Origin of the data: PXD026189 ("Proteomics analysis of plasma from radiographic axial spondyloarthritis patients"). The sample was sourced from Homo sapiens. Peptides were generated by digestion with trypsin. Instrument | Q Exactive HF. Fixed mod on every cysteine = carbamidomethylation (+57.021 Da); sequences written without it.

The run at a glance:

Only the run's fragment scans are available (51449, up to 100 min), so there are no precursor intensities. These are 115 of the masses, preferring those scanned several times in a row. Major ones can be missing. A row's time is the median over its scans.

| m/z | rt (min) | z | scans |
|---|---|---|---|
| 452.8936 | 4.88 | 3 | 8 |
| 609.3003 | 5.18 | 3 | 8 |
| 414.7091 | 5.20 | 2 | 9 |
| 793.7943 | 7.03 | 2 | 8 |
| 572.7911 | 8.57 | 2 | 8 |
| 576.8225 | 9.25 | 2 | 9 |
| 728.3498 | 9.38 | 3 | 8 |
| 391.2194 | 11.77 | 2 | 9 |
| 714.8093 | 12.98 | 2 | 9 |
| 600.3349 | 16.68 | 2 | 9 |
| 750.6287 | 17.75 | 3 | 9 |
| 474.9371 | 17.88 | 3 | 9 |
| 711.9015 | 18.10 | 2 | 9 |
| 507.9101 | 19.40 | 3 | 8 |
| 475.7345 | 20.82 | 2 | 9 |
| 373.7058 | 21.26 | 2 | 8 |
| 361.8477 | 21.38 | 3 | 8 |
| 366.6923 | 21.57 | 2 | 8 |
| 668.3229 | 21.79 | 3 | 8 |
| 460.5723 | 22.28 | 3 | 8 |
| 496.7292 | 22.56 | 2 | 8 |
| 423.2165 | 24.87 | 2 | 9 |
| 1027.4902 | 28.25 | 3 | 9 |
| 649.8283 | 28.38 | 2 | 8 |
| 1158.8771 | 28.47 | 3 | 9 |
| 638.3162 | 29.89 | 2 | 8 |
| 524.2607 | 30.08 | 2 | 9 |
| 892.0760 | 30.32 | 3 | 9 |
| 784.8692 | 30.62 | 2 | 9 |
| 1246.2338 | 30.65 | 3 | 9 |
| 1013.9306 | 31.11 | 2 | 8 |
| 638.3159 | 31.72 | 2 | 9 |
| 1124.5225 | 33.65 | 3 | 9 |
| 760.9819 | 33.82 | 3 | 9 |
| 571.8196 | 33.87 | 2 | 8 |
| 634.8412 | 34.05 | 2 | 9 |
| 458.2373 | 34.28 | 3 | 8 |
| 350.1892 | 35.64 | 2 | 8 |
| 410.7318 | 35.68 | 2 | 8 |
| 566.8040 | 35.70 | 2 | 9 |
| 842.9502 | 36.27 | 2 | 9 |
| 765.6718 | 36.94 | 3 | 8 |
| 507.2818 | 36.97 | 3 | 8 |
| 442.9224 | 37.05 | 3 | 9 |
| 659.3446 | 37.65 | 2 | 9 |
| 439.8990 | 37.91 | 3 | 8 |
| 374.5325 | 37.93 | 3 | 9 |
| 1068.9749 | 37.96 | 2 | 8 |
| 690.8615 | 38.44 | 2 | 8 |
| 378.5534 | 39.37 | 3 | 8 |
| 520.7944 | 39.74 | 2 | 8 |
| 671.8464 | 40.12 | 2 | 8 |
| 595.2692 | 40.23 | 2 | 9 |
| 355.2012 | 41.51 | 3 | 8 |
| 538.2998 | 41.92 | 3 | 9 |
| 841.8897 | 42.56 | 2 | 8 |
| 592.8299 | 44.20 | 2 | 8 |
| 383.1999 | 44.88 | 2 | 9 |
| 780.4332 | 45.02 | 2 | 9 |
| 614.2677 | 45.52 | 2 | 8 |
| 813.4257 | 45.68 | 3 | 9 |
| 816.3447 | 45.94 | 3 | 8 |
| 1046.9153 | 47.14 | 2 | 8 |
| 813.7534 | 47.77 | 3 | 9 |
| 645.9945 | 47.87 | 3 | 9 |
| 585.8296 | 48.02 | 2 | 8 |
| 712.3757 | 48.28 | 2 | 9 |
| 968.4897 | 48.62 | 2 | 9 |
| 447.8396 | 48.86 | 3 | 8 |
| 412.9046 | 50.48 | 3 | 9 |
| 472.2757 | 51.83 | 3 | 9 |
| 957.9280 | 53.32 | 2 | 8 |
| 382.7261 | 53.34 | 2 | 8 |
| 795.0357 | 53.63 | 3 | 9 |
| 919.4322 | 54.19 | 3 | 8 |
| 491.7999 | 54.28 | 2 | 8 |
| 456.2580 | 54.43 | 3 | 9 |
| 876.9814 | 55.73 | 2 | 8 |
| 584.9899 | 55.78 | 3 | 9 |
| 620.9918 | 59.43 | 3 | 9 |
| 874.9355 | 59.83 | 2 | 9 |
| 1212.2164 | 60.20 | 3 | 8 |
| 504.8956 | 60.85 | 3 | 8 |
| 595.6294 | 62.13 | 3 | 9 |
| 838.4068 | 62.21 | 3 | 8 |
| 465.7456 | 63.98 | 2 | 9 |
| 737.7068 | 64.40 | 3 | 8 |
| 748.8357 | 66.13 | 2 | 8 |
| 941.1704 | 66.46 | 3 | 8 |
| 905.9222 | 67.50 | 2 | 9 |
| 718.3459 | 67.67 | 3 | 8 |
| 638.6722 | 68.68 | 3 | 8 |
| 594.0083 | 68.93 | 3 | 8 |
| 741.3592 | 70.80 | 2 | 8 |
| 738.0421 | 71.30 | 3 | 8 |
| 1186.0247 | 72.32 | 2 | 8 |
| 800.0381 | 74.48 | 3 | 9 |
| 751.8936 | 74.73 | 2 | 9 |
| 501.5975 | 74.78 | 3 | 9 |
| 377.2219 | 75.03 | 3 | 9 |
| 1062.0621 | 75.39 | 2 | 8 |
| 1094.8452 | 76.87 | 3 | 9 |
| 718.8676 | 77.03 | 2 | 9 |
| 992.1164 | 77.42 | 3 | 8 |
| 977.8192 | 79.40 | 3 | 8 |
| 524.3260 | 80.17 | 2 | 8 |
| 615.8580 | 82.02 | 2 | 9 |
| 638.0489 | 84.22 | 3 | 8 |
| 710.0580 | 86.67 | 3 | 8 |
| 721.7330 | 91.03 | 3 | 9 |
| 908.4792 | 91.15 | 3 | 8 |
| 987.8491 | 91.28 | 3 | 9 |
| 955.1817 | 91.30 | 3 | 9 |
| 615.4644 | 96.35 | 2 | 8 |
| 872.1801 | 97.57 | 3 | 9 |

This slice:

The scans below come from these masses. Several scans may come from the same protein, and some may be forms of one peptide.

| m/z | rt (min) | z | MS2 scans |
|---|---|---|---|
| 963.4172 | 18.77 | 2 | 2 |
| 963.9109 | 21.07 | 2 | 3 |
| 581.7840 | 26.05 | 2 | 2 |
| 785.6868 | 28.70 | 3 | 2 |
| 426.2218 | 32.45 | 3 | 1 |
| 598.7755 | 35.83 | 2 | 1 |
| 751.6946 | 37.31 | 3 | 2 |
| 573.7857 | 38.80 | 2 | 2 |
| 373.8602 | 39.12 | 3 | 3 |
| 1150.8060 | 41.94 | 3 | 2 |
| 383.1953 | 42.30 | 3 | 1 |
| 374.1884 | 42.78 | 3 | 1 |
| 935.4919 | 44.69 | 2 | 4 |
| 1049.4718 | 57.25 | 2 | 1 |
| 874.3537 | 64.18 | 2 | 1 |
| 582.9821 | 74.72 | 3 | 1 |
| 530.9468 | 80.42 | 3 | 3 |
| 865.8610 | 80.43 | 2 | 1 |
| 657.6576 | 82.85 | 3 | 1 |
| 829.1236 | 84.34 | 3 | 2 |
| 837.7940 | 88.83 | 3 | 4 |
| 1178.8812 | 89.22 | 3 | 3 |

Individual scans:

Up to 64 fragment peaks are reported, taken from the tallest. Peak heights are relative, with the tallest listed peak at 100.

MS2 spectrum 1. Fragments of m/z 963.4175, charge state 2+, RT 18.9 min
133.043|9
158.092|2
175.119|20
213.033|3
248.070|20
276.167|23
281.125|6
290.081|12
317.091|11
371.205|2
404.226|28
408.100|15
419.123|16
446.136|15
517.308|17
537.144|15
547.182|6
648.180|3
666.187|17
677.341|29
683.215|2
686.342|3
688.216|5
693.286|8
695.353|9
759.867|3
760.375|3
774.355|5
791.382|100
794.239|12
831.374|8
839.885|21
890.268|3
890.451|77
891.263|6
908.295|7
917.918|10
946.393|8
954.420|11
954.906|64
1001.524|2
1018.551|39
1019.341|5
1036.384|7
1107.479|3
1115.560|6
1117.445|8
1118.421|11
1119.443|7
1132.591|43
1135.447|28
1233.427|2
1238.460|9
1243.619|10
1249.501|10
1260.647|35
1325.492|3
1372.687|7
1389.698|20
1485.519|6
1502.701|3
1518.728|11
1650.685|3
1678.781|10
Possible identities: {"SCCEEQNKVNCLQTR": "almost certain"}
Source protein: Afamin (AFM, P43652)
Labelled peaks:
y6	791.382
y7	890.451
prec-NH3++	954.906
y9	1132.591
y8	1018.551
y10	1260.647
y5	677.341
b9	1135.447
y3	404.226
y2	276.167
y13++	839.885
y11	1389.698
y1	175.119
b2	248.070
y4	517.308
b5	666.187
int(CEE)	419.123
b3	408.100
b4	537.144
b6	794.239
int(CE)	290.081
prec-H2O++	954.420
y12	1518.728
b9-NH3	1118.421
y13	1678.781
y10-NH3	1243.619
b10	1249.501
imm C(cam)	133.043
y11++	695.353
b9-H2O	1117.445
y13-NH3++	831.374
b7	908.295
b8	1036.384
y9-NH3	1115.560
b7-NH3	891.263
int(CEEQ)	547.182
y6-NH3	774.355
b8-NH3	1019.341
b5-H2O	648.180
b7-H2O	890.268
y12++ 13C	760.375
y12++	759.867
y11-H2O++	686.342
b13	1650.685
int(QNK)	371.205
y8-NH3	1001.524
y1-NH3	158.092

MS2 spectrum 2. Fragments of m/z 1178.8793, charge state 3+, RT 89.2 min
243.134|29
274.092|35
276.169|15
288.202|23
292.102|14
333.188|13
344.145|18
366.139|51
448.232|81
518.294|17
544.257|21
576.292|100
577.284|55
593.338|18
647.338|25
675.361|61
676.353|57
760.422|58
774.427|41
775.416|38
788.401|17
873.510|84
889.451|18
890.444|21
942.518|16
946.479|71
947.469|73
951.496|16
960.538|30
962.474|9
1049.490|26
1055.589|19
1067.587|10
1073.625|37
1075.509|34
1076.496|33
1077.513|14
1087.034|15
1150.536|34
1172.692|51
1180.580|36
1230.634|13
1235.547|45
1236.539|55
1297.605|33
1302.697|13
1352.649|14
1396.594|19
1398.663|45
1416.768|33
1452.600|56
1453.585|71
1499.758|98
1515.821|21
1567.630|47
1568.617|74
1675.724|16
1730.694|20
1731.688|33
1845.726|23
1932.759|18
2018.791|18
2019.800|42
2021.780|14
Possible identities: {"IEFKELISLVEDVSSN(+0.98)YDGCCEGDVVQCIR": "more likely than not", "IEFKELISLVEDVSSNYDGCCEGDVVQCIR at M+1": "less likely"}
Either deamidation, or the instrument picked a heavier isotope.
Source protein: Afamin (AFM, P43652)
Labelled peaks for the leading candidate:
y4	576.292
b7	873.510
y3	448.232
y8	946.479
y5	675.361
b6	760.422
y12	1452.600
b10	1172.692
y13	1567.630
y10	1235.547
y17	2019.800
y6	774.427
b9	1073.625
b20++	1150.536
y9	1075.509
b12	1416.768
y14 13C	1731.688
b8	960.538
b2	243.134
b5	647.338
y15	1845.726
y2	288.202
b13	1515.821
y14	1730.694
y7	889.451
y16	1932.759
int(VED)	344.145
b4	518.294
b8-H2O	942.518
int(FK)	276.169

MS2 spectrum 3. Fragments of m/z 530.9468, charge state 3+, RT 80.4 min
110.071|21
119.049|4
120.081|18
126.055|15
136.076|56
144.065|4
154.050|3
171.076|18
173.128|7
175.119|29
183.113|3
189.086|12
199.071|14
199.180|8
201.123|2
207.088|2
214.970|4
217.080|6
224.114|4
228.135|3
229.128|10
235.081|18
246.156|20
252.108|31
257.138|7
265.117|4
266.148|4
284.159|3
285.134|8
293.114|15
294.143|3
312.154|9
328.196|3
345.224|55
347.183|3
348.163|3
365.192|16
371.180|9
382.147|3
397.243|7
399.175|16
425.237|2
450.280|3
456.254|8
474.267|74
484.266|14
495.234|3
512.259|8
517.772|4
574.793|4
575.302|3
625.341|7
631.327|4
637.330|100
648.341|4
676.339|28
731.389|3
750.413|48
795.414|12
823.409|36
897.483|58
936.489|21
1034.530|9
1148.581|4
Possible identities: {"ESLLNHFLYEVAR": "almost certain"}
Source protein: Afamin (AFM, P43652)
Labelled peaks:
y5	637.330
y4	474.267
y7	897.483
imm Y	136.076
y3	345.224
y6	750.413
b7-H2O	823.409
int(NH)	252.108
y1	175.119
b6-H2O	676.339
b8-H2O	936.489
imm H	110.071
y2	246.156
imm F	120.081
int(LNH)	365.192
int(NHF)	399.175
int(YE)	293.114
b2-H2O	199.071
a2	189.086
y2-NH3	229.128
y8	1034.530
b3-H2O	312.154
int(LNHF)	512.259
int(HF)	285.134
y4-H2O	456.254
int(SL-CO)	173.128
int(HF-CO)	257.138
b2	217.080
y10++	631.327
int(NH-CO)	224.114
int(YE-CO)	265.117
y8++	517.772
y9++	574.793
y9	1148.581
int(LN)	228.135
y3-NH3	328.196
y12++	731.389
int(SL-H2O)	183.113
b4-H2O	425.237
int(SL)	201.123

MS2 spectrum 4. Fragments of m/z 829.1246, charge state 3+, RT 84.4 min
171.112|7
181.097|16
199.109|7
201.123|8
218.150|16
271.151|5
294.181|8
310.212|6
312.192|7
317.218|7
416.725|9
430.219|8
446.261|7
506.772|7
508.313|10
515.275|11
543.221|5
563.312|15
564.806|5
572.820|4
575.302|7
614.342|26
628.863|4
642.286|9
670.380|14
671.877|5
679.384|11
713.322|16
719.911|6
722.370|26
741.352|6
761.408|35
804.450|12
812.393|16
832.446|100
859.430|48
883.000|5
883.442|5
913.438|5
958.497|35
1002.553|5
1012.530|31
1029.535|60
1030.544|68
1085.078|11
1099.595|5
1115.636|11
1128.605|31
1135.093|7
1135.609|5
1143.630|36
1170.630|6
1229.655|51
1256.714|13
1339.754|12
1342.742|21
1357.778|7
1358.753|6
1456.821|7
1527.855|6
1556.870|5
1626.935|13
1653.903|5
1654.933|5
Possible identities: {"RNPFVFAPTLLTVAVHFEEVAK": "almost certain"}
Source protein: Afamin (AFM, P43652)
Labelled peaks:
b7	832.446
b9	1030.544
y9	1029.535
y11	1229.655
y7	859.430
b10	1143.630
y8	958.497
b6	761.408
b9-H2O	1012.530
y10	1128.605
b5	614.342
y6	722.370
y12	1342.742
y2	218.150
int(PT-H2O)	181.097
b10-H2O++	563.312
b12-H2O++	670.380
b11	1256.714
b15	1626.935
a7	804.450
b12-H2O	1339.754
b4	515.275
b12++	679.384
b19++	1085.078
a10	1115.636
b7++	416.725
y7++	430.219
y2-NH3	201.123
int(PTL-H2O)	294.181
b13	1456.821
y4	446.261
y3	317.218
y5	575.302
int(PT)	199.109
b9-H2O++	506.772
int(VA)	171.112
int(PTL)	312.192
b14	1527.855
b13-H2O++	719.911
y15	1653.903
y12++	671.877
int(HFEE)	543.221
y14	1556.870
y20-NH3++	1099.595
a9	1002.553
y10++	564.806
b2	271.151
b11++	628.863

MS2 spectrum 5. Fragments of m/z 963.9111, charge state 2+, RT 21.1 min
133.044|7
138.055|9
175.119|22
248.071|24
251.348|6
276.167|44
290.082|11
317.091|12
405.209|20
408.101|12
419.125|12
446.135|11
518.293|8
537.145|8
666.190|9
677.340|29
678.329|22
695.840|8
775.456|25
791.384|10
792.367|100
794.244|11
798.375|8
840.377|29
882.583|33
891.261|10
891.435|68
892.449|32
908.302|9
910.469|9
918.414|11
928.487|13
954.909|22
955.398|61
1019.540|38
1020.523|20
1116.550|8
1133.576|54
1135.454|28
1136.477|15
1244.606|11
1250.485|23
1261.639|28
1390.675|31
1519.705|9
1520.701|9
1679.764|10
Against scan 1, the neutral mass is about 0.99 Da heavier. Recurring here: scan 1's b2, b3, b4, b5, b6, b9, y1 and y2. Moved by the same mass: scan 1's y3 to 405.209, y4 to 518.293, y5 to 678.329, y6 to 792.367, y7 to 891.435.
Possible identities: {"SCCEEQNKVNCLQ(+0.98)TR": "highly likely"}
Source protein: Afamin (AFM, P43652)
Labelled peaks:
y6	792.367
y7	891.435
prec-NH3++	955.398
y9	1133.576
y2	276.167
y8	1019.540
y11	1390.675
y13++	840.377
y10	1261.639
b9	1135.454
b2	248.071
y1	175.119
prec-H2O++	954.909
y5	678.329
y3	405.209
int(CEE)	419.125
b3	408.101
b6	794.244
y10-NH3	1244.606
int(CE)	290.082
y13	1679.764
b7-NH3	891.261
y12 13C	1520.701
y12	1519.705
b5	666.190
b4	537.145
y11++	695.840
y4	518.293
y9-NH3	1116.550
imm C(cam)	133.044

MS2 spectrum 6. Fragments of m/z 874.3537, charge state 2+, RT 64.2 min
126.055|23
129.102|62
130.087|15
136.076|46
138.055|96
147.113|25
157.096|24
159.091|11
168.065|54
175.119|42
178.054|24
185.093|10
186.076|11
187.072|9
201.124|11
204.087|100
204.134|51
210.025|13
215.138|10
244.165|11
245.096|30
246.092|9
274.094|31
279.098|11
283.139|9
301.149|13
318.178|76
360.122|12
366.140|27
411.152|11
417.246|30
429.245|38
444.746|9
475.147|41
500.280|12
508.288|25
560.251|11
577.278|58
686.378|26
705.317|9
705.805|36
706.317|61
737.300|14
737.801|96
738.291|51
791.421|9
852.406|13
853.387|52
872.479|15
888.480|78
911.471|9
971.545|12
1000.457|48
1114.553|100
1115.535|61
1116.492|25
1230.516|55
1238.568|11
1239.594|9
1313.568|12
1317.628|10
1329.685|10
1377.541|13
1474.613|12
Possible identities: {"ADSPM(+15.99)DDFFQ(+0.98)CVNGK": "almost certain"}
Source protein: Complement factor I (CFI, P05156)
Labelled peaks:
y12++	737.801
y3	318.178
y1-H2O	129.102
y6	706.317
y5	577.278
y10	1230.516
y7	853.387
y2	204.134
y8	1000.457
int(PM(+15.99)DD)	475.147
y12-CH4SO++	705.805
y4	417.246
y1	147.113
y1-NH3	130.087
y11	1377.541
y3-NH3	301.149
int(PM(+15.99)D)	360.122
y12	1474.613
y5-NH3	560.251
b2	187.072

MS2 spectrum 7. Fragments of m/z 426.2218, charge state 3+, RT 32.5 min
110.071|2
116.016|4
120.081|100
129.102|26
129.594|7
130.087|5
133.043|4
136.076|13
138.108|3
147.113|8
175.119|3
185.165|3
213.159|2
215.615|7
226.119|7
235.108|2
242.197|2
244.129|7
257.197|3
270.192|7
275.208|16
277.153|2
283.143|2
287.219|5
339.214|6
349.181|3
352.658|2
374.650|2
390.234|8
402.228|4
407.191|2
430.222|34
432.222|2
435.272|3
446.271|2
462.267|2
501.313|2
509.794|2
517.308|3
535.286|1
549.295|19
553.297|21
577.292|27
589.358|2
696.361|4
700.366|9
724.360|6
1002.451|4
Possible identities: {"RLCFFYN(+0.98)KK": "almost certain"}
Source protein: Afamin (AFM, P43652)
Labelled peaks:
imm F	120.081
b3	430.222
b4	577.292
y1-H2O	129.102
y4	553.297
a4	549.295
y2	275.208
imm Y	136.076
y5	700.366
y1	147.113
y3	390.234
b3++	215.615
y2-NH3++	129.594
int(N(+0.98)K)	244.129
b2	270.192
b5	724.360
y1-NH3	130.087
a3	402.228
a5	696.361
b7	1002.451
imm C(cam)	133.043
y2-H2O	257.197
y2++	138.108
int(YN(+0.98)K)	407.191
y4++	277.153
a2	242.197
y4-H2O	535.286

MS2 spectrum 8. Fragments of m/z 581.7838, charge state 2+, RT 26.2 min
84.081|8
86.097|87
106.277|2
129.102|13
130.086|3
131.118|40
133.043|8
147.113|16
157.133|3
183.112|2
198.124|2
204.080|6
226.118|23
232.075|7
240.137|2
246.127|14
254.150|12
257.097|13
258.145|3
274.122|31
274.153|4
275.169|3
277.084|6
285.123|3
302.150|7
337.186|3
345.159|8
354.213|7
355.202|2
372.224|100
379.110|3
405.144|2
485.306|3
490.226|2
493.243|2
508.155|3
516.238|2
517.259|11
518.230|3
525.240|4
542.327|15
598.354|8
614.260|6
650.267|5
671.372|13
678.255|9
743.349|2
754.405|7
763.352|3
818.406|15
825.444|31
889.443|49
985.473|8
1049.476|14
Possible identities: {"ICAM(+15.99)EGLPQK": "almost certain"}
Source protein: Afamin (AFM, P43652)
Labelled peaks:
y3	372.224
imm L/I	86.097
y8	889.443
y8-CH4SO	825.444
b2	274.122
int(PQ)	226.118
y1	147.113
y5	542.327
y7	818.406
y9	1049.476
a2	246.127
y1-H2O	129.102
y6	671.372
b6	678.255
imm K-NH3	84.081
b3	345.159
imm C(cam)	133.043
y9-CH4SO	985.473
y7-CH4SO	754.405
int(CA)	232.075
y3-H2O	354.213
b6-CH4SO	614.260
int(CA-CO)	204.080
int(M(+15.99)E)	277.084
a6	650.267
y9++	525.240
y1-NH3	130.086
y2	275.169
y4	485.306
int(CAM(+15.99))	379.110
int(CAM(+15.99)E)	508.155
y2-NH3	258.145
y9-CH4SO++	493.243
y9-H2O++	516.238
int(PQ-CO)	198.124
int(AM(+15.99)EG)	405.144

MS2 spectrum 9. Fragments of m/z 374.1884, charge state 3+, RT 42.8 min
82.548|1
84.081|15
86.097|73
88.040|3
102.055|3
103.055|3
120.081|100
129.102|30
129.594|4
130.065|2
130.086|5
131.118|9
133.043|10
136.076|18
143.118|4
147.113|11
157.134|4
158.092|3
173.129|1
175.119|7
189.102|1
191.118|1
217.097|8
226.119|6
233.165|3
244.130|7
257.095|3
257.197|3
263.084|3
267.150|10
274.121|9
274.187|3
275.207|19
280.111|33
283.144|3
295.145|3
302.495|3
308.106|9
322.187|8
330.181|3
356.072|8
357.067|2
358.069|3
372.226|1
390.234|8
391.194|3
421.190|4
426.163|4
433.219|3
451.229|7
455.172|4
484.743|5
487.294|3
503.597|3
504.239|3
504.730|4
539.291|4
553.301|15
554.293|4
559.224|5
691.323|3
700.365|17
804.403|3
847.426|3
Compared with scan 7, this peptide measures about 156.10 Da lighter. Recurring here: scan 7's y1, y2, y3, y4 and y5. Moved by the same mass: scan 7's b3 to 274.121 (b2 here), b4 to 421.190 (b3 here).
Possible identities: {"LCFFYN(+0.98)KK": "almost certain"}
Source protein: Afamin (AFM, P43652)
Labelled peaks:
imm F	120.081
imm L/I	86.097
int(CF-CO)	280.111
y1-H2O	129.102
y2	275.207
imm Y	136.076
y5	700.365
imm K-NH3	84.081
y4	553.301
y1	147.113
int(FF-CO)	267.150
imm C(cam)	133.043
b2	274.121
int(CF)	308.106
y3	390.234
int(N(+0.98)K)	244.130
y1-NH3	130.086
int(CFF)	455.172
b3	421.190
y2-NH3++	129.594
int(FYN(+0.98))	426.163
y7++	504.239
y6	847.426
y2-H2O	257.197
int(FF)	295.145
y3-H2O	372.226

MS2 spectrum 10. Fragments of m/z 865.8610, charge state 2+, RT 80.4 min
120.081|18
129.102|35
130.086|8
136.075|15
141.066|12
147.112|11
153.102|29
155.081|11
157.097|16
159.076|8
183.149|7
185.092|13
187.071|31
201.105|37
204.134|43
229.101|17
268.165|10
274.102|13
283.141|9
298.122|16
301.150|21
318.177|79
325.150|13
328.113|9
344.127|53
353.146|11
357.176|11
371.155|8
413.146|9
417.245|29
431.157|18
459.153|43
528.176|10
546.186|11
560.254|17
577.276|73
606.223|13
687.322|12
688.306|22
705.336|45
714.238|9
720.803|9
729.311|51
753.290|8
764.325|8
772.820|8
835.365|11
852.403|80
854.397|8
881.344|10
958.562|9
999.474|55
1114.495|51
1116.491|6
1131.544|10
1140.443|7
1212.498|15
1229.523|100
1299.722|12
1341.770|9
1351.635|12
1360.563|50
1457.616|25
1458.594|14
Compared with scan 6, this peptide measures about 16.99 Da lighter. The peaks in common include that scan's b2, y1, y2, y3, y4 and y5. Shifted by that mass, divided by the ion's charge: that scan's y11 to 1360.563, y12 to 1457.616, y12++ to 729.311.
Possible identities: {"ADSPMDDFFQCVNGK": "almost certain"}
Source protein: Complement factor I (CFI, P05156)
Labelled peaks:
y10	1229.523
y7	852.403
y3	318.177
y5	577.276
y8	999.474
int(PMD)	344.127
y9	1114.495
y12++	729.311
y11	1360.563
y6	705.336
y2	204.134
int(PMDD)	459.153
int(PM-CO)	201.105
y1-H2O	129.102
b2	187.071
y4	417.245
y12	1457.616
y6-NH3	688.306
y3-NH3	301.150
imm F	120.081
int(DSPM)	431.157
int(PM)	229.101
y5-NH3	560.254
int(SP-CO)	157.097
y10-NH3	1212.498
b3	274.102
int(PMDDF)	606.223
int(SP)	185.092
y1	147.112
b4-H2O	353.146
b7-H2O	714.238
y12-NH3++	720.803
int(PMDDFF)	753.290
a2	159.076
y1-NH3	130.086
b4	371.155

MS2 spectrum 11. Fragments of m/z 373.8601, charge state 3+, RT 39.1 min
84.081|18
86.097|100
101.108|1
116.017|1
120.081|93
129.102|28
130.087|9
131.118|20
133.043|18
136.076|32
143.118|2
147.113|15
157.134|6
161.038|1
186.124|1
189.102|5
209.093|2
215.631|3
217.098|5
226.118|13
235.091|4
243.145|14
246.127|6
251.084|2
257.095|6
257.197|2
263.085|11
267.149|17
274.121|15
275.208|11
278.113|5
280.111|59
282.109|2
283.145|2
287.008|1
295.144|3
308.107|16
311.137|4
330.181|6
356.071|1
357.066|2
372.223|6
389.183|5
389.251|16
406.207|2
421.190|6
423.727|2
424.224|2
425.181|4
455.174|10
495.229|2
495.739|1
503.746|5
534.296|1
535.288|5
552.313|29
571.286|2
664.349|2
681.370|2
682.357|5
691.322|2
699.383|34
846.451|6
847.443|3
Against scan 9, the neutral mass is about 0.98 Da lighter. Recurring here: scan 9's b2, b3, y1 and y2. Moved by the same mass, divided by the ion's charge: that scan's y3 to 389.251, y4 to 552.313, y5 to 699.383, y6 to 846.451, y7++ to 503.746.
Possible identities: {"LCFFYNKK": "almost certain"}
Source protein: Afamin (AFM, P43652)
Labelled peaks:
imm L/I	86.097
imm F	120.081
int(CF-CO)	280.111
y5	699.383
imm Y	136.076
y4	552.313
y1-H2O	129.102
imm K-NH3	84.081
imm C(cam)	133.043
int(FF-CO)	267.149
y3	389.251
int(CF)	308.107
b2	274.121
y1	147.113
int(NK)	243.145
y2	275.208
int(CFF)	455.174
y1-NH3	130.087
a2	246.127
y3-NH3	372.223
y6	846.451
b3	421.190
y7++	503.746
y4-NH3	535.288
int(YN)	278.113
y5-NH3	682.357
int(FYN)	425.181
int(FY)	311.137
int(FF)	295.144
int(FY-CO)	283.145
y2-H2O	257.197
int(YNK)	406.207
y7-NH3++	495.229
y6++	423.727
imm K	101.108

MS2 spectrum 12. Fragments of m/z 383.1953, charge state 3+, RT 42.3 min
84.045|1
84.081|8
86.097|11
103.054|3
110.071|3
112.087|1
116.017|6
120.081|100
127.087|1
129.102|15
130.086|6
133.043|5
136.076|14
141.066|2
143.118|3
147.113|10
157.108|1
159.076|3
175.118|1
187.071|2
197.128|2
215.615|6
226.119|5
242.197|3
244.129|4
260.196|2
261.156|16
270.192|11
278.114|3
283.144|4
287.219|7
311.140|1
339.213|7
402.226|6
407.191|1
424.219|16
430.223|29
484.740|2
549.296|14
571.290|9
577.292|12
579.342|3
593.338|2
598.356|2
Relative to scan 7, the neutral mass is about 129.08 Da lighter. Recurring here: that scan's b2, b3, b3++, b4 and y1. Shifted by that mass: scan 7's y3 to 261.156 (y2 here), y4 to 424.219 (y3 here), y5 to 571.290 (y4 here).
Possible identities: {"RLCFFYNK": "almost certain"}
Source protein: Afamin (AFM, P43652)
Labelled peaks:
imm F	120.081
b3	430.223
y3	424.219
y2	261.156
y1-H2O	129.102
imm Y	136.076
a4	549.296
b4	577.292
imm L/I	86.097
b2	270.192
y1	147.113
y4	571.290
imm K-NH3	84.081
y1-NH3	130.086
a3	402.226
b3++	215.615
imm C(cam)	133.043
y2-NH3	244.129
int(FY-CO)	283.144
int(YN)	278.114
a2	242.197
int(FY)	311.140
imm R-NH3	112.087
y3-NH3	407.191
b2-NH3++	127.087

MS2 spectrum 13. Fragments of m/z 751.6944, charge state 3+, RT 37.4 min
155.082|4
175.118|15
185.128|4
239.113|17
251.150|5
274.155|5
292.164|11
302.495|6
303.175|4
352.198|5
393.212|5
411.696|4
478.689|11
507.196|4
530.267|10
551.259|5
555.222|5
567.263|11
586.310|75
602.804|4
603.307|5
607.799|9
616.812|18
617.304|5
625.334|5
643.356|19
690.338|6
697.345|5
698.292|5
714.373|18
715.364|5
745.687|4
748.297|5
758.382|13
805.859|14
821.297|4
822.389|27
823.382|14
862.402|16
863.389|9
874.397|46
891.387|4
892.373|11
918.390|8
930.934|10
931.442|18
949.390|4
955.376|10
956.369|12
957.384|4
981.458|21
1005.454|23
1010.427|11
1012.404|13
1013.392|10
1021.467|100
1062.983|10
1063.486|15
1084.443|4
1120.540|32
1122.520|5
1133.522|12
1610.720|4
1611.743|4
Possible identities: {"KYTHLSCDKVFCQPWQR": "almost certain"}
Source protein: Complement factor I (CFI, P05156)
Labelled peaks:
y7	1021.467
y4	586.310
y6	874.397
y8	1120.540
b8	1005.454
y15++	981.458
b5	643.356
y5	714.373
b10++	616.812
y14++ 13C	931.442
int(TH)	239.113
y13++	862.402
y1	175.118
y16++ 13C	1063.486
y12++	805.859
b9	1133.522
b9++	567.263
b2	292.164
y14++	930.934
y16++	1062.983
b4	530.267
b10-H2O++	607.799
b11++	690.338
y5-NH3	697.345
b2-H2O	274.155
int(THL)	352.198
b5-H2O	625.334
int(HL)	251.150
b3	393.212
prec-H2O+++	745.687
y2	303.175
y12	1610.720
Probably co-isolated: KEDSCQLGYSAGPCMGM(+15.99)TSR [z=3] - y6 698.292, b6 748.297, y8 955.376, y9 1012.404

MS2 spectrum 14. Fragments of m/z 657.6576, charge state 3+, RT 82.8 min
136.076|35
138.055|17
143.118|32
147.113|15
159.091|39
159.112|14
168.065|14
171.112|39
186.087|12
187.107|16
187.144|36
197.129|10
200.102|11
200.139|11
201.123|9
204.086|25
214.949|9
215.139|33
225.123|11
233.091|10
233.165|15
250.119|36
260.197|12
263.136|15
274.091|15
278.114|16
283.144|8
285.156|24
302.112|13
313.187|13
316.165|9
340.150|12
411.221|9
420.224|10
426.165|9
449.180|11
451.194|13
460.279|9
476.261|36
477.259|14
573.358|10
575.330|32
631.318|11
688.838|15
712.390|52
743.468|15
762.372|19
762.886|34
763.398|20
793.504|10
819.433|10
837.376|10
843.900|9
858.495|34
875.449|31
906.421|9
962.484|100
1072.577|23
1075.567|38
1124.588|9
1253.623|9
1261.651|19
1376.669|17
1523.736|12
Possible identities: {"VANYFDWISYHVGRPF": "almost certain"}
Source protein: Complement factor I (CFI, P05156)
Labelled peaks:
y8	962.484
y6	712.390
b2	171.112
imm W	159.091
y9	1075.567
int(NY-CO)	250.119
y4	476.261
imm Y	136.076
y5	575.330
a2	143.118
y7	875.449
b3	285.156
y12++	762.372
y10	1261.651
y11	1376.669
int(NY)	278.114
y2	263.136
y11++	688.838
int(DW)	302.112
int(AN)	186.087
y12	1523.736
y10++	631.318
int(FDW)	449.180
int(YFD)	426.165
y13++	843.900
int(IS)	201.123

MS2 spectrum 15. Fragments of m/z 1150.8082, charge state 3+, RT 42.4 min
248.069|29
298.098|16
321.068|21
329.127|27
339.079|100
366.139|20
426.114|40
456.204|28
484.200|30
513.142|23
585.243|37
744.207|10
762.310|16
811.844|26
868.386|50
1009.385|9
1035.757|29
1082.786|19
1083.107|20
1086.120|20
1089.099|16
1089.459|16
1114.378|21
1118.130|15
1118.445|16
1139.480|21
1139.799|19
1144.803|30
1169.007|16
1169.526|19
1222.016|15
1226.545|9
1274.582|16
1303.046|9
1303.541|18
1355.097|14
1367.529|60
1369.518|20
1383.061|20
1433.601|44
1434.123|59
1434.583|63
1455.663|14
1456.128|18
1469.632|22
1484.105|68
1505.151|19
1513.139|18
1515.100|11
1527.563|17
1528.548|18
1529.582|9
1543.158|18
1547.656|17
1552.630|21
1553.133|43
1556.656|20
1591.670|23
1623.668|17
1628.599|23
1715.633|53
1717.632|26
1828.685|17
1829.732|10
Possible identities: {"VSCHTTCYRPTCVISTCPRPLCCASSCC": "almost certain"}
Source protein: Keratin-associated protein 4-5 (KRTAP4-5, Q9BYR2) (or a close relative), a common contaminant
Labelled peaks:
y2	339.079
y24++	1484.105
y11	1367.529
b23++	1434.123
y14	1715.633
b14++	868.386
y23++	1433.601
y25++ 13C	1553.133
y3	426.114
b5	585.243
prec-H2O+++	1144.803
b4	484.200
int(SC)	248.069
a4	456.204
b3-H2O	329.127
b13++	811.844
y13	1628.599
y4	513.142
b24++	1469.632
y2-H2O	321.068
y9	1114.378
y25++	1552.630
b26++	1556.656
y22++	1383.061
y21++ 13C	1303.541
b25++	1513.139
y26-H2O++	1623.668
y12	1527.563
b26-H2O++	1547.656
int(CH)	298.098
b12++	762.310
b19++	1169.007
y6	744.207
b8	1009.385
y21++	1303.046

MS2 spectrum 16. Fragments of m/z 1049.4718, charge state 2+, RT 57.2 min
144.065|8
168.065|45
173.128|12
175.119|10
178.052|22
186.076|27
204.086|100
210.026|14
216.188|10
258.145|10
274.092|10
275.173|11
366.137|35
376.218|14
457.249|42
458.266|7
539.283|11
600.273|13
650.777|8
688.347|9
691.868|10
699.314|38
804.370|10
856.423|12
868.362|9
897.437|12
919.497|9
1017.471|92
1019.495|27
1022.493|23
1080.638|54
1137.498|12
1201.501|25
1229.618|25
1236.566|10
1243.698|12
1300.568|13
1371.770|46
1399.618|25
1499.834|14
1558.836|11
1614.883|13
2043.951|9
Possible identities: {"RTM(+15.99)GYQDFADVVCYTQK": "highly likely"}
Source protein: Complement factor I (CFI, P05156)
Labelled peaks:
prec-CH4SO++	1017.471
y5	699.314
b12	1399.618
b10	1201.501
y3	376.218
b11	1300.568
y7	897.437
b10-CH4SO	1137.498
y2	275.173
y4	539.283
y2-NH3	258.145
b11-CH4SO	1236.566
b7	868.362
b11++	650.777

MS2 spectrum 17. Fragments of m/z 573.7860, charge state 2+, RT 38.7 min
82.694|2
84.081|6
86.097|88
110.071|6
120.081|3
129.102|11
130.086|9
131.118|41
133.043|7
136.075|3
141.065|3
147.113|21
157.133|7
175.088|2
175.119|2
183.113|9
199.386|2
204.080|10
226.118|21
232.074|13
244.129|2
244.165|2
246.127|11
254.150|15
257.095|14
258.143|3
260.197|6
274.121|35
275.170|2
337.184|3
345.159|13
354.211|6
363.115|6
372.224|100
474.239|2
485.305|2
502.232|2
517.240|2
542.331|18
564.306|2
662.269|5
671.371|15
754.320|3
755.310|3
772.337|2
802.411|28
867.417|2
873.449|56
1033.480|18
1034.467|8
Compared with scan 8, the neutral mass is about 16.00 Da lighter. The peaks in common include that scan's b2, b3, y1, y2, y3, y4, y5 and y6. Shifted by that mass, divided by the ion's charge: that scan's y7 to 802.411, y8 to 873.449, y9 to 1033.480, y9++ to 517.240.
Possible identities: {"ICAMEGLPQK": "almost certain"}
Source protein: Afamin (AFM, P43652)
Labelled peaks:
y3	372.224
imm L/I	86.097
y8	873.449
b2	274.121
y7	802.411
int(PQ)	226.118
y1	147.113
y5	542.331
y9	1033.480
y6	671.371
int(CA)	232.074
b3	345.159
a2	246.127
y1-H2O	129.102
int(CA-CO)	204.080
y1-NH3	130.086
imm C(cam)	133.043
imm K-NH3	84.081
int(CAM)	363.115
y3-H2O	354.211
y2-NH3	258.143
y9++	517.240
y4	485.305
y2	275.170

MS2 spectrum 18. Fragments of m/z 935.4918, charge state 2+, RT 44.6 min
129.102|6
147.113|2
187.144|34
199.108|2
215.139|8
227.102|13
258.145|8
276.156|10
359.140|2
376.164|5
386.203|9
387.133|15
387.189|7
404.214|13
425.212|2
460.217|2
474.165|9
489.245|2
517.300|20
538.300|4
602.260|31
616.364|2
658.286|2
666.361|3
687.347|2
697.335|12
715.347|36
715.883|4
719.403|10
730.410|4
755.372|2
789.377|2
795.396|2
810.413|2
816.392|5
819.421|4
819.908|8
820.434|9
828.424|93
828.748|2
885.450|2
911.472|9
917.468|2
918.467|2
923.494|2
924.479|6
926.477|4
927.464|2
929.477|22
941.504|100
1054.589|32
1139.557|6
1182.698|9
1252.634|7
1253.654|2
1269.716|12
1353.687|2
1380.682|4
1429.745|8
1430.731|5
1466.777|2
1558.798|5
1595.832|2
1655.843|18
Possible identities: {"TLPECSKLPNNVLQEK": "almost certain"}
Source protein: Afamin (AFM, P43652)
Labelled peaks:
y8	941.504
y14++	828.424
int(PECSKL)	715.347
a2	187.144
y9	1054.589
int(PECSK)	602.260
b8	929.477
y4	517.300
y14	1655.843
int(PEC)	387.133
y3	404.214
int(PE)	227.102
y11	1269.716
y2	276.156
y3-H2O	386.203
int(PECS)	474.165
b8-H2O	911.472
b2	215.139
y12	1429.745
y14-NH3++	819.908
y2-H2O	258.145
y3-NH3	387.189
y8-NH3	924.479
y1-H2O	129.102
int(CSK)	376.164
b7	816.392
y13	1558.798
y14-H2O++	819.421
int(PNNVL)	538.300
y6	730.410
prec-H2O++	926.477
int(PNNVLQ)	666.361
b13	1466.777
y8-H2O	923.494
int(PE-CO)	199.108
b12	1353.687
y5	616.364
int(CSKL)	489.245
y1	147.113
int(PNNV)	425.212

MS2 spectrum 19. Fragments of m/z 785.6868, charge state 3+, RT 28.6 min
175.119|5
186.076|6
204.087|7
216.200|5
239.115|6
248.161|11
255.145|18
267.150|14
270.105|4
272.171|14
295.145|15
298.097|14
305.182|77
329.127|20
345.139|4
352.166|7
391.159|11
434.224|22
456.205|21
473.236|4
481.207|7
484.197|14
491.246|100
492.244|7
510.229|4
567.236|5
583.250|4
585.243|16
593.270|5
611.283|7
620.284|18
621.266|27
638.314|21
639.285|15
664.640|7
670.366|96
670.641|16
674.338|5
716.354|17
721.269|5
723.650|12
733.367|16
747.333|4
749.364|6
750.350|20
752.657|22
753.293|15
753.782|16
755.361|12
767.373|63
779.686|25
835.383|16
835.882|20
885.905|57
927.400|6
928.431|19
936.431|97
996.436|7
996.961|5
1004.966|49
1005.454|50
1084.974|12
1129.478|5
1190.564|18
Against scan 15, the neutral mass is about 1095.36 Da lighter. Recurring here: that scan's b4 and b5. Moved by the same mass, divided by the ion's charge: that scan's y11 to 272.171 (y2 here), y14 to 620.284 (y5 here), y21++ to 755.361 (y12++ here), y22++ to 835.383 (y13++ here), y23++ to 885.905 (y14++ here).
Possible identities: {"VSCHTTCYRPTCVISTCPR": "almost certain"}
Source protein: Keratin-associated protein 4-5 (KRTAP4-5, Q9BYR2) (or a close relative), a common contaminant
Labelled peaks:
y15++	936.431
y14++	885.905
y16++	1004.966
prec-H2O+++	779.686
a4	456.205
y13++ 13C	835.882
b3-H2O	329.127
y2-NH3	255.145
y5	620.284
y10	1190.564
b5	585.243
y6	733.367
y13++	835.383
b4	484.197
y2	272.171
y12++	755.361
y17++	1084.974
y17+++	723.650
y16-NH3++	996.436
b5-H2O	567.236
y1	175.119
b9++	583.250

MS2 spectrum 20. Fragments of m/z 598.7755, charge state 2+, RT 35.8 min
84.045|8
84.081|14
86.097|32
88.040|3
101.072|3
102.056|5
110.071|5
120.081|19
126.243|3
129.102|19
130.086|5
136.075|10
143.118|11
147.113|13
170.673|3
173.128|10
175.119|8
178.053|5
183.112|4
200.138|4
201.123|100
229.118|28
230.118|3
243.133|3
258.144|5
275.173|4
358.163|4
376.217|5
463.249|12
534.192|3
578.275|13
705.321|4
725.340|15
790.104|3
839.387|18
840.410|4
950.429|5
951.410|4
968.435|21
Possible identities: {"DIENFN(+0.98)STQK": "almost certain"}
Source protein: Afamin (AFM, P43652)
Labelled peaks:
a2	201.123
imm L/I	86.097
b2	229.118
y8	968.435
y1-H2O	129.102
imm F	120.081
y7	839.387
y6	725.340
imm K-NH3	84.081
y5	578.275
y1	147.113
y4	463.249
imm E-H2O	84.045
imm E	102.056
y3	376.217
y2-NH3	258.144
y1-NH3	130.086
y8-H2O	950.429
y8-NH3	951.410
b3	358.163
y2	275.173
int(IE)	243.133
a1	88.040
imm Q	101.072

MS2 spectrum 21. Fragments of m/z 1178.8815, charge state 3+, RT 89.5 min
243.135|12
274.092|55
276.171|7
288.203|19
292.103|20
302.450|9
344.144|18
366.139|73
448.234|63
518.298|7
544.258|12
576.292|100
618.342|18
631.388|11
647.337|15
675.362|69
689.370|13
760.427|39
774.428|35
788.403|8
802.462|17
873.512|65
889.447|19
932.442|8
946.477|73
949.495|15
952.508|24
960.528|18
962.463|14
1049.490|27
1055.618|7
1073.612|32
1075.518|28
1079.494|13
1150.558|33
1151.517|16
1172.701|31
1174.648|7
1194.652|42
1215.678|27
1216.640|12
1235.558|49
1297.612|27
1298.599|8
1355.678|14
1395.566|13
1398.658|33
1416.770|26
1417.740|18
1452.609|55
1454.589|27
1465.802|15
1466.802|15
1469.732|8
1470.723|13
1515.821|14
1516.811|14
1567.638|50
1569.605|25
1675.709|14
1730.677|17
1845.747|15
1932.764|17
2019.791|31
Possible identities: {"IEFKELISLVEDVSSNYDGCCEGDVVQCIR at M+1": "about even", "IEFKELISLVEDVSSN(+0.98)YDGCCEGDVVQCIR": "less likely"}
Either deamidation, or the instrument picked a heavier isotope.
Source protein: Afamin (AFM, P43652)
Labelled peaks for the leading candidate:
y4	576.292
y8	946.477
y5	675.362
b7	873.512
y3	448.234
y12	1452.609
y13	1567.638
y10	1235.558
b6	760.427
y6	774.428
b9	1073.612
b10	1172.701
y9	1075.518
b12	1416.770
y2	288.203
y7	889.447
b8	960.528
int(VED)	344.144
y14	1730.677
b5	647.337
b13 13C	1516.811
b13	1515.821
y11	1395.566
b2	243.135
b4	518.298
int(FK)	276.171
b9-H2O	1055.618

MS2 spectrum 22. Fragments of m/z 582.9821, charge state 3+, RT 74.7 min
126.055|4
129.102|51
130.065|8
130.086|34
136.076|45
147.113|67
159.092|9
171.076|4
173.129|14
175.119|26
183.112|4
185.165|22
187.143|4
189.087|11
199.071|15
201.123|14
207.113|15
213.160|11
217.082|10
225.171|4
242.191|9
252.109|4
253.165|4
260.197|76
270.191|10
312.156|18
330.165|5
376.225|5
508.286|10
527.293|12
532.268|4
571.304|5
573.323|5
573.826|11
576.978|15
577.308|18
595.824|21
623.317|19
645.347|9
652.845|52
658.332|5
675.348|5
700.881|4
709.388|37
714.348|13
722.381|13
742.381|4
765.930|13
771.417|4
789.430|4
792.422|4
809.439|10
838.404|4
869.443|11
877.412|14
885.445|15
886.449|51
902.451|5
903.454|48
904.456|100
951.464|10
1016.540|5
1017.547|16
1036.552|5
Compared with scan 3, the neutral mass is about 156.11 Da heavier. Shared peaks include scan 3's b2 and y1. Moved by the same mass, divided by the ion's charge: that scan's y8++ to 595.824 (y9++ here), y9++ to 652.845 (y10++ here), y10++ to 709.388 (y11++ here), y12++ to 809.439 (y13++ here).
Possible identities: {"ESLLNHFLYEVARR": "almost certain"}
Source protein: Afamin (AFM, P43652)
Labelled peaks:
y10++	652.845
imm Y	136.076
y11++	709.388
y1	175.119
y9++	595.824
b3-H2O	312.156
prec-NH3+++	577.308
prec-H2O+++	576.978
b2-H2O	199.071
y12++	765.930
y8++	527.293
a2	189.087
y13++	809.439
b2	217.082
b3	330.165
y8-NH3	1036.552
y11-NH3++	700.881

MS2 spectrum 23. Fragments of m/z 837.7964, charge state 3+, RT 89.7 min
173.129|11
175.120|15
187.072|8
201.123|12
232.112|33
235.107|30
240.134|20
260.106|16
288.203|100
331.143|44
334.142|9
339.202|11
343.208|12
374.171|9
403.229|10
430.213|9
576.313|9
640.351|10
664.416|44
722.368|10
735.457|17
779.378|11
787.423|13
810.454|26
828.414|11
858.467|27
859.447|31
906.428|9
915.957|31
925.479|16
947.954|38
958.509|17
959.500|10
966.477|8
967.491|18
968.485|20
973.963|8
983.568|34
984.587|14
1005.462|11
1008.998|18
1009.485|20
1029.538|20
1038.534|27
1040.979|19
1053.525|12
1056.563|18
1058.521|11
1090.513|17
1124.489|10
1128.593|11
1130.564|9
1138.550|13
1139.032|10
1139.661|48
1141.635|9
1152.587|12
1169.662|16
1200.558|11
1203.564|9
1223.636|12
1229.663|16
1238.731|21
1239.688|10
Relative to scan 4, this peptide measures about 26.02 Da heavier. Shared peaks include scan 4's y6, y7, y7++, y8, y9, y10 and y11. Moved by the same mass: that scan's b5 to 640.351, b6 to 787.423, b7 to 858.467, b9 to 1056.563, b10 to 1169.662.
Possible identities: {"(+26.02)-RNPFVFAPTLLTVAVHFEEVAK": "about even"}
Source protein: Afamin (AFM, P43652), if the peptide is right
Labelled peaks:
y7	859.447
b7	858.467
b9-H2O	1038.534
y9	1029.538
b9	1056.563
y8	958.509
y11	1229.663
b10	1169.662
b6	787.423
y2-NH3	201.123
y10	1128.593
b5	640.351
y6	722.368
y7++	430.213
b10-H2O++	576.313

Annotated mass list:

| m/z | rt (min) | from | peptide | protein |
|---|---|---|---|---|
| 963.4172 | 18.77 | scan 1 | SCCEEQNKVNCLQTR | AFM |
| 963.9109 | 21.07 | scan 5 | SCCEEQNKVNCLQ(+0.98)TR | AFM |
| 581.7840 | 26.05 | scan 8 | ICAM(+15.99)EGLPQK | AFM |
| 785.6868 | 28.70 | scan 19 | VSCHTTCYRPTCVISTCPR | KRTAP4-5 (or a close relative), a contaminant |
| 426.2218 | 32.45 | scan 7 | RLCFFYN(+0.98)KK | AFM |
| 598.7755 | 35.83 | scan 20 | DIENFN(+0.98)STQK | AFM |
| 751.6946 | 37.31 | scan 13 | KYTHLSCDKVFCQPWQR | CFI |
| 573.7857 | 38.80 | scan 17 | ICAMEGLPQK | AFM |
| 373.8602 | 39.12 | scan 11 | LCFFYNKK | AFM |
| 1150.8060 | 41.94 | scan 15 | VSCHTTCYRPTCVISTCPRPLCCASSCC | KRTAP4-5 (or a close relative), a contaminant |
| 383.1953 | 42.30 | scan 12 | RLCFFYNK | AFM |
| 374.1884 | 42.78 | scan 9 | LCFFYN(+0.98)KK | AFM |
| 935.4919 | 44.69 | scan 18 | TLPECSKLPNNVLQEK | AFM |
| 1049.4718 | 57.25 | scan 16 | RTM(+15.99)GYQDFADVVCYTQK | CFI |
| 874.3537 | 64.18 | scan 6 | ADSPM(+15.99)DDFFQ(+0.98)CVNGK | CFI |
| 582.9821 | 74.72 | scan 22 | ESLLNHFLYEVARR | AFM |
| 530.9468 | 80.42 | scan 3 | ESLLNHFLYEVAR | AFM |
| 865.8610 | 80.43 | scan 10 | ADSPMDDFFQCVNGK | CFI |
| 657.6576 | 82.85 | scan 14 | VANYFDWISYHVGRPF | CFI |
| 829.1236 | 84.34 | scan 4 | RNPFVFAPTLLTVAVHFEEVAK | AFM |
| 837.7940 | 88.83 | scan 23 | (+26.02)-RNPFVFAPTLLTVAVHFEEVAK (uncertain) | AFM, if the peptide is right |
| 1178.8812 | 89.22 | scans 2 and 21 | IEFKELISLVEDVSSN(+0.98)YDGCCEGDVVQCIR (uncertain) | AFM |

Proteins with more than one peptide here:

- Scans 1, 2, 3, 4, 5, 7, 8, 9, 11, 12, 17, 18, 20, 21 and 22: 11 peptides of Afamin (AFM, P43652). These scans cover residues 28-37, 82-107, 122-130, 156-205 and 250-279 of its 599 residues. Scan 23 may belong here too.
- Scans 6, 10, 13, 14 and 16: 4 peptides of Complement factor I (CFI, P05156). These scans cover residues 37-53, 202-233 and 562-577 of its 583 residues.
- Scans 15 and 19: 2 peptides of Keratin-associated protein 4-5 (KRTAP4-5, Q9BYR2), a common contaminant. These scans cover residues 154-181 of its 181 residues. Each could also come from a close relative.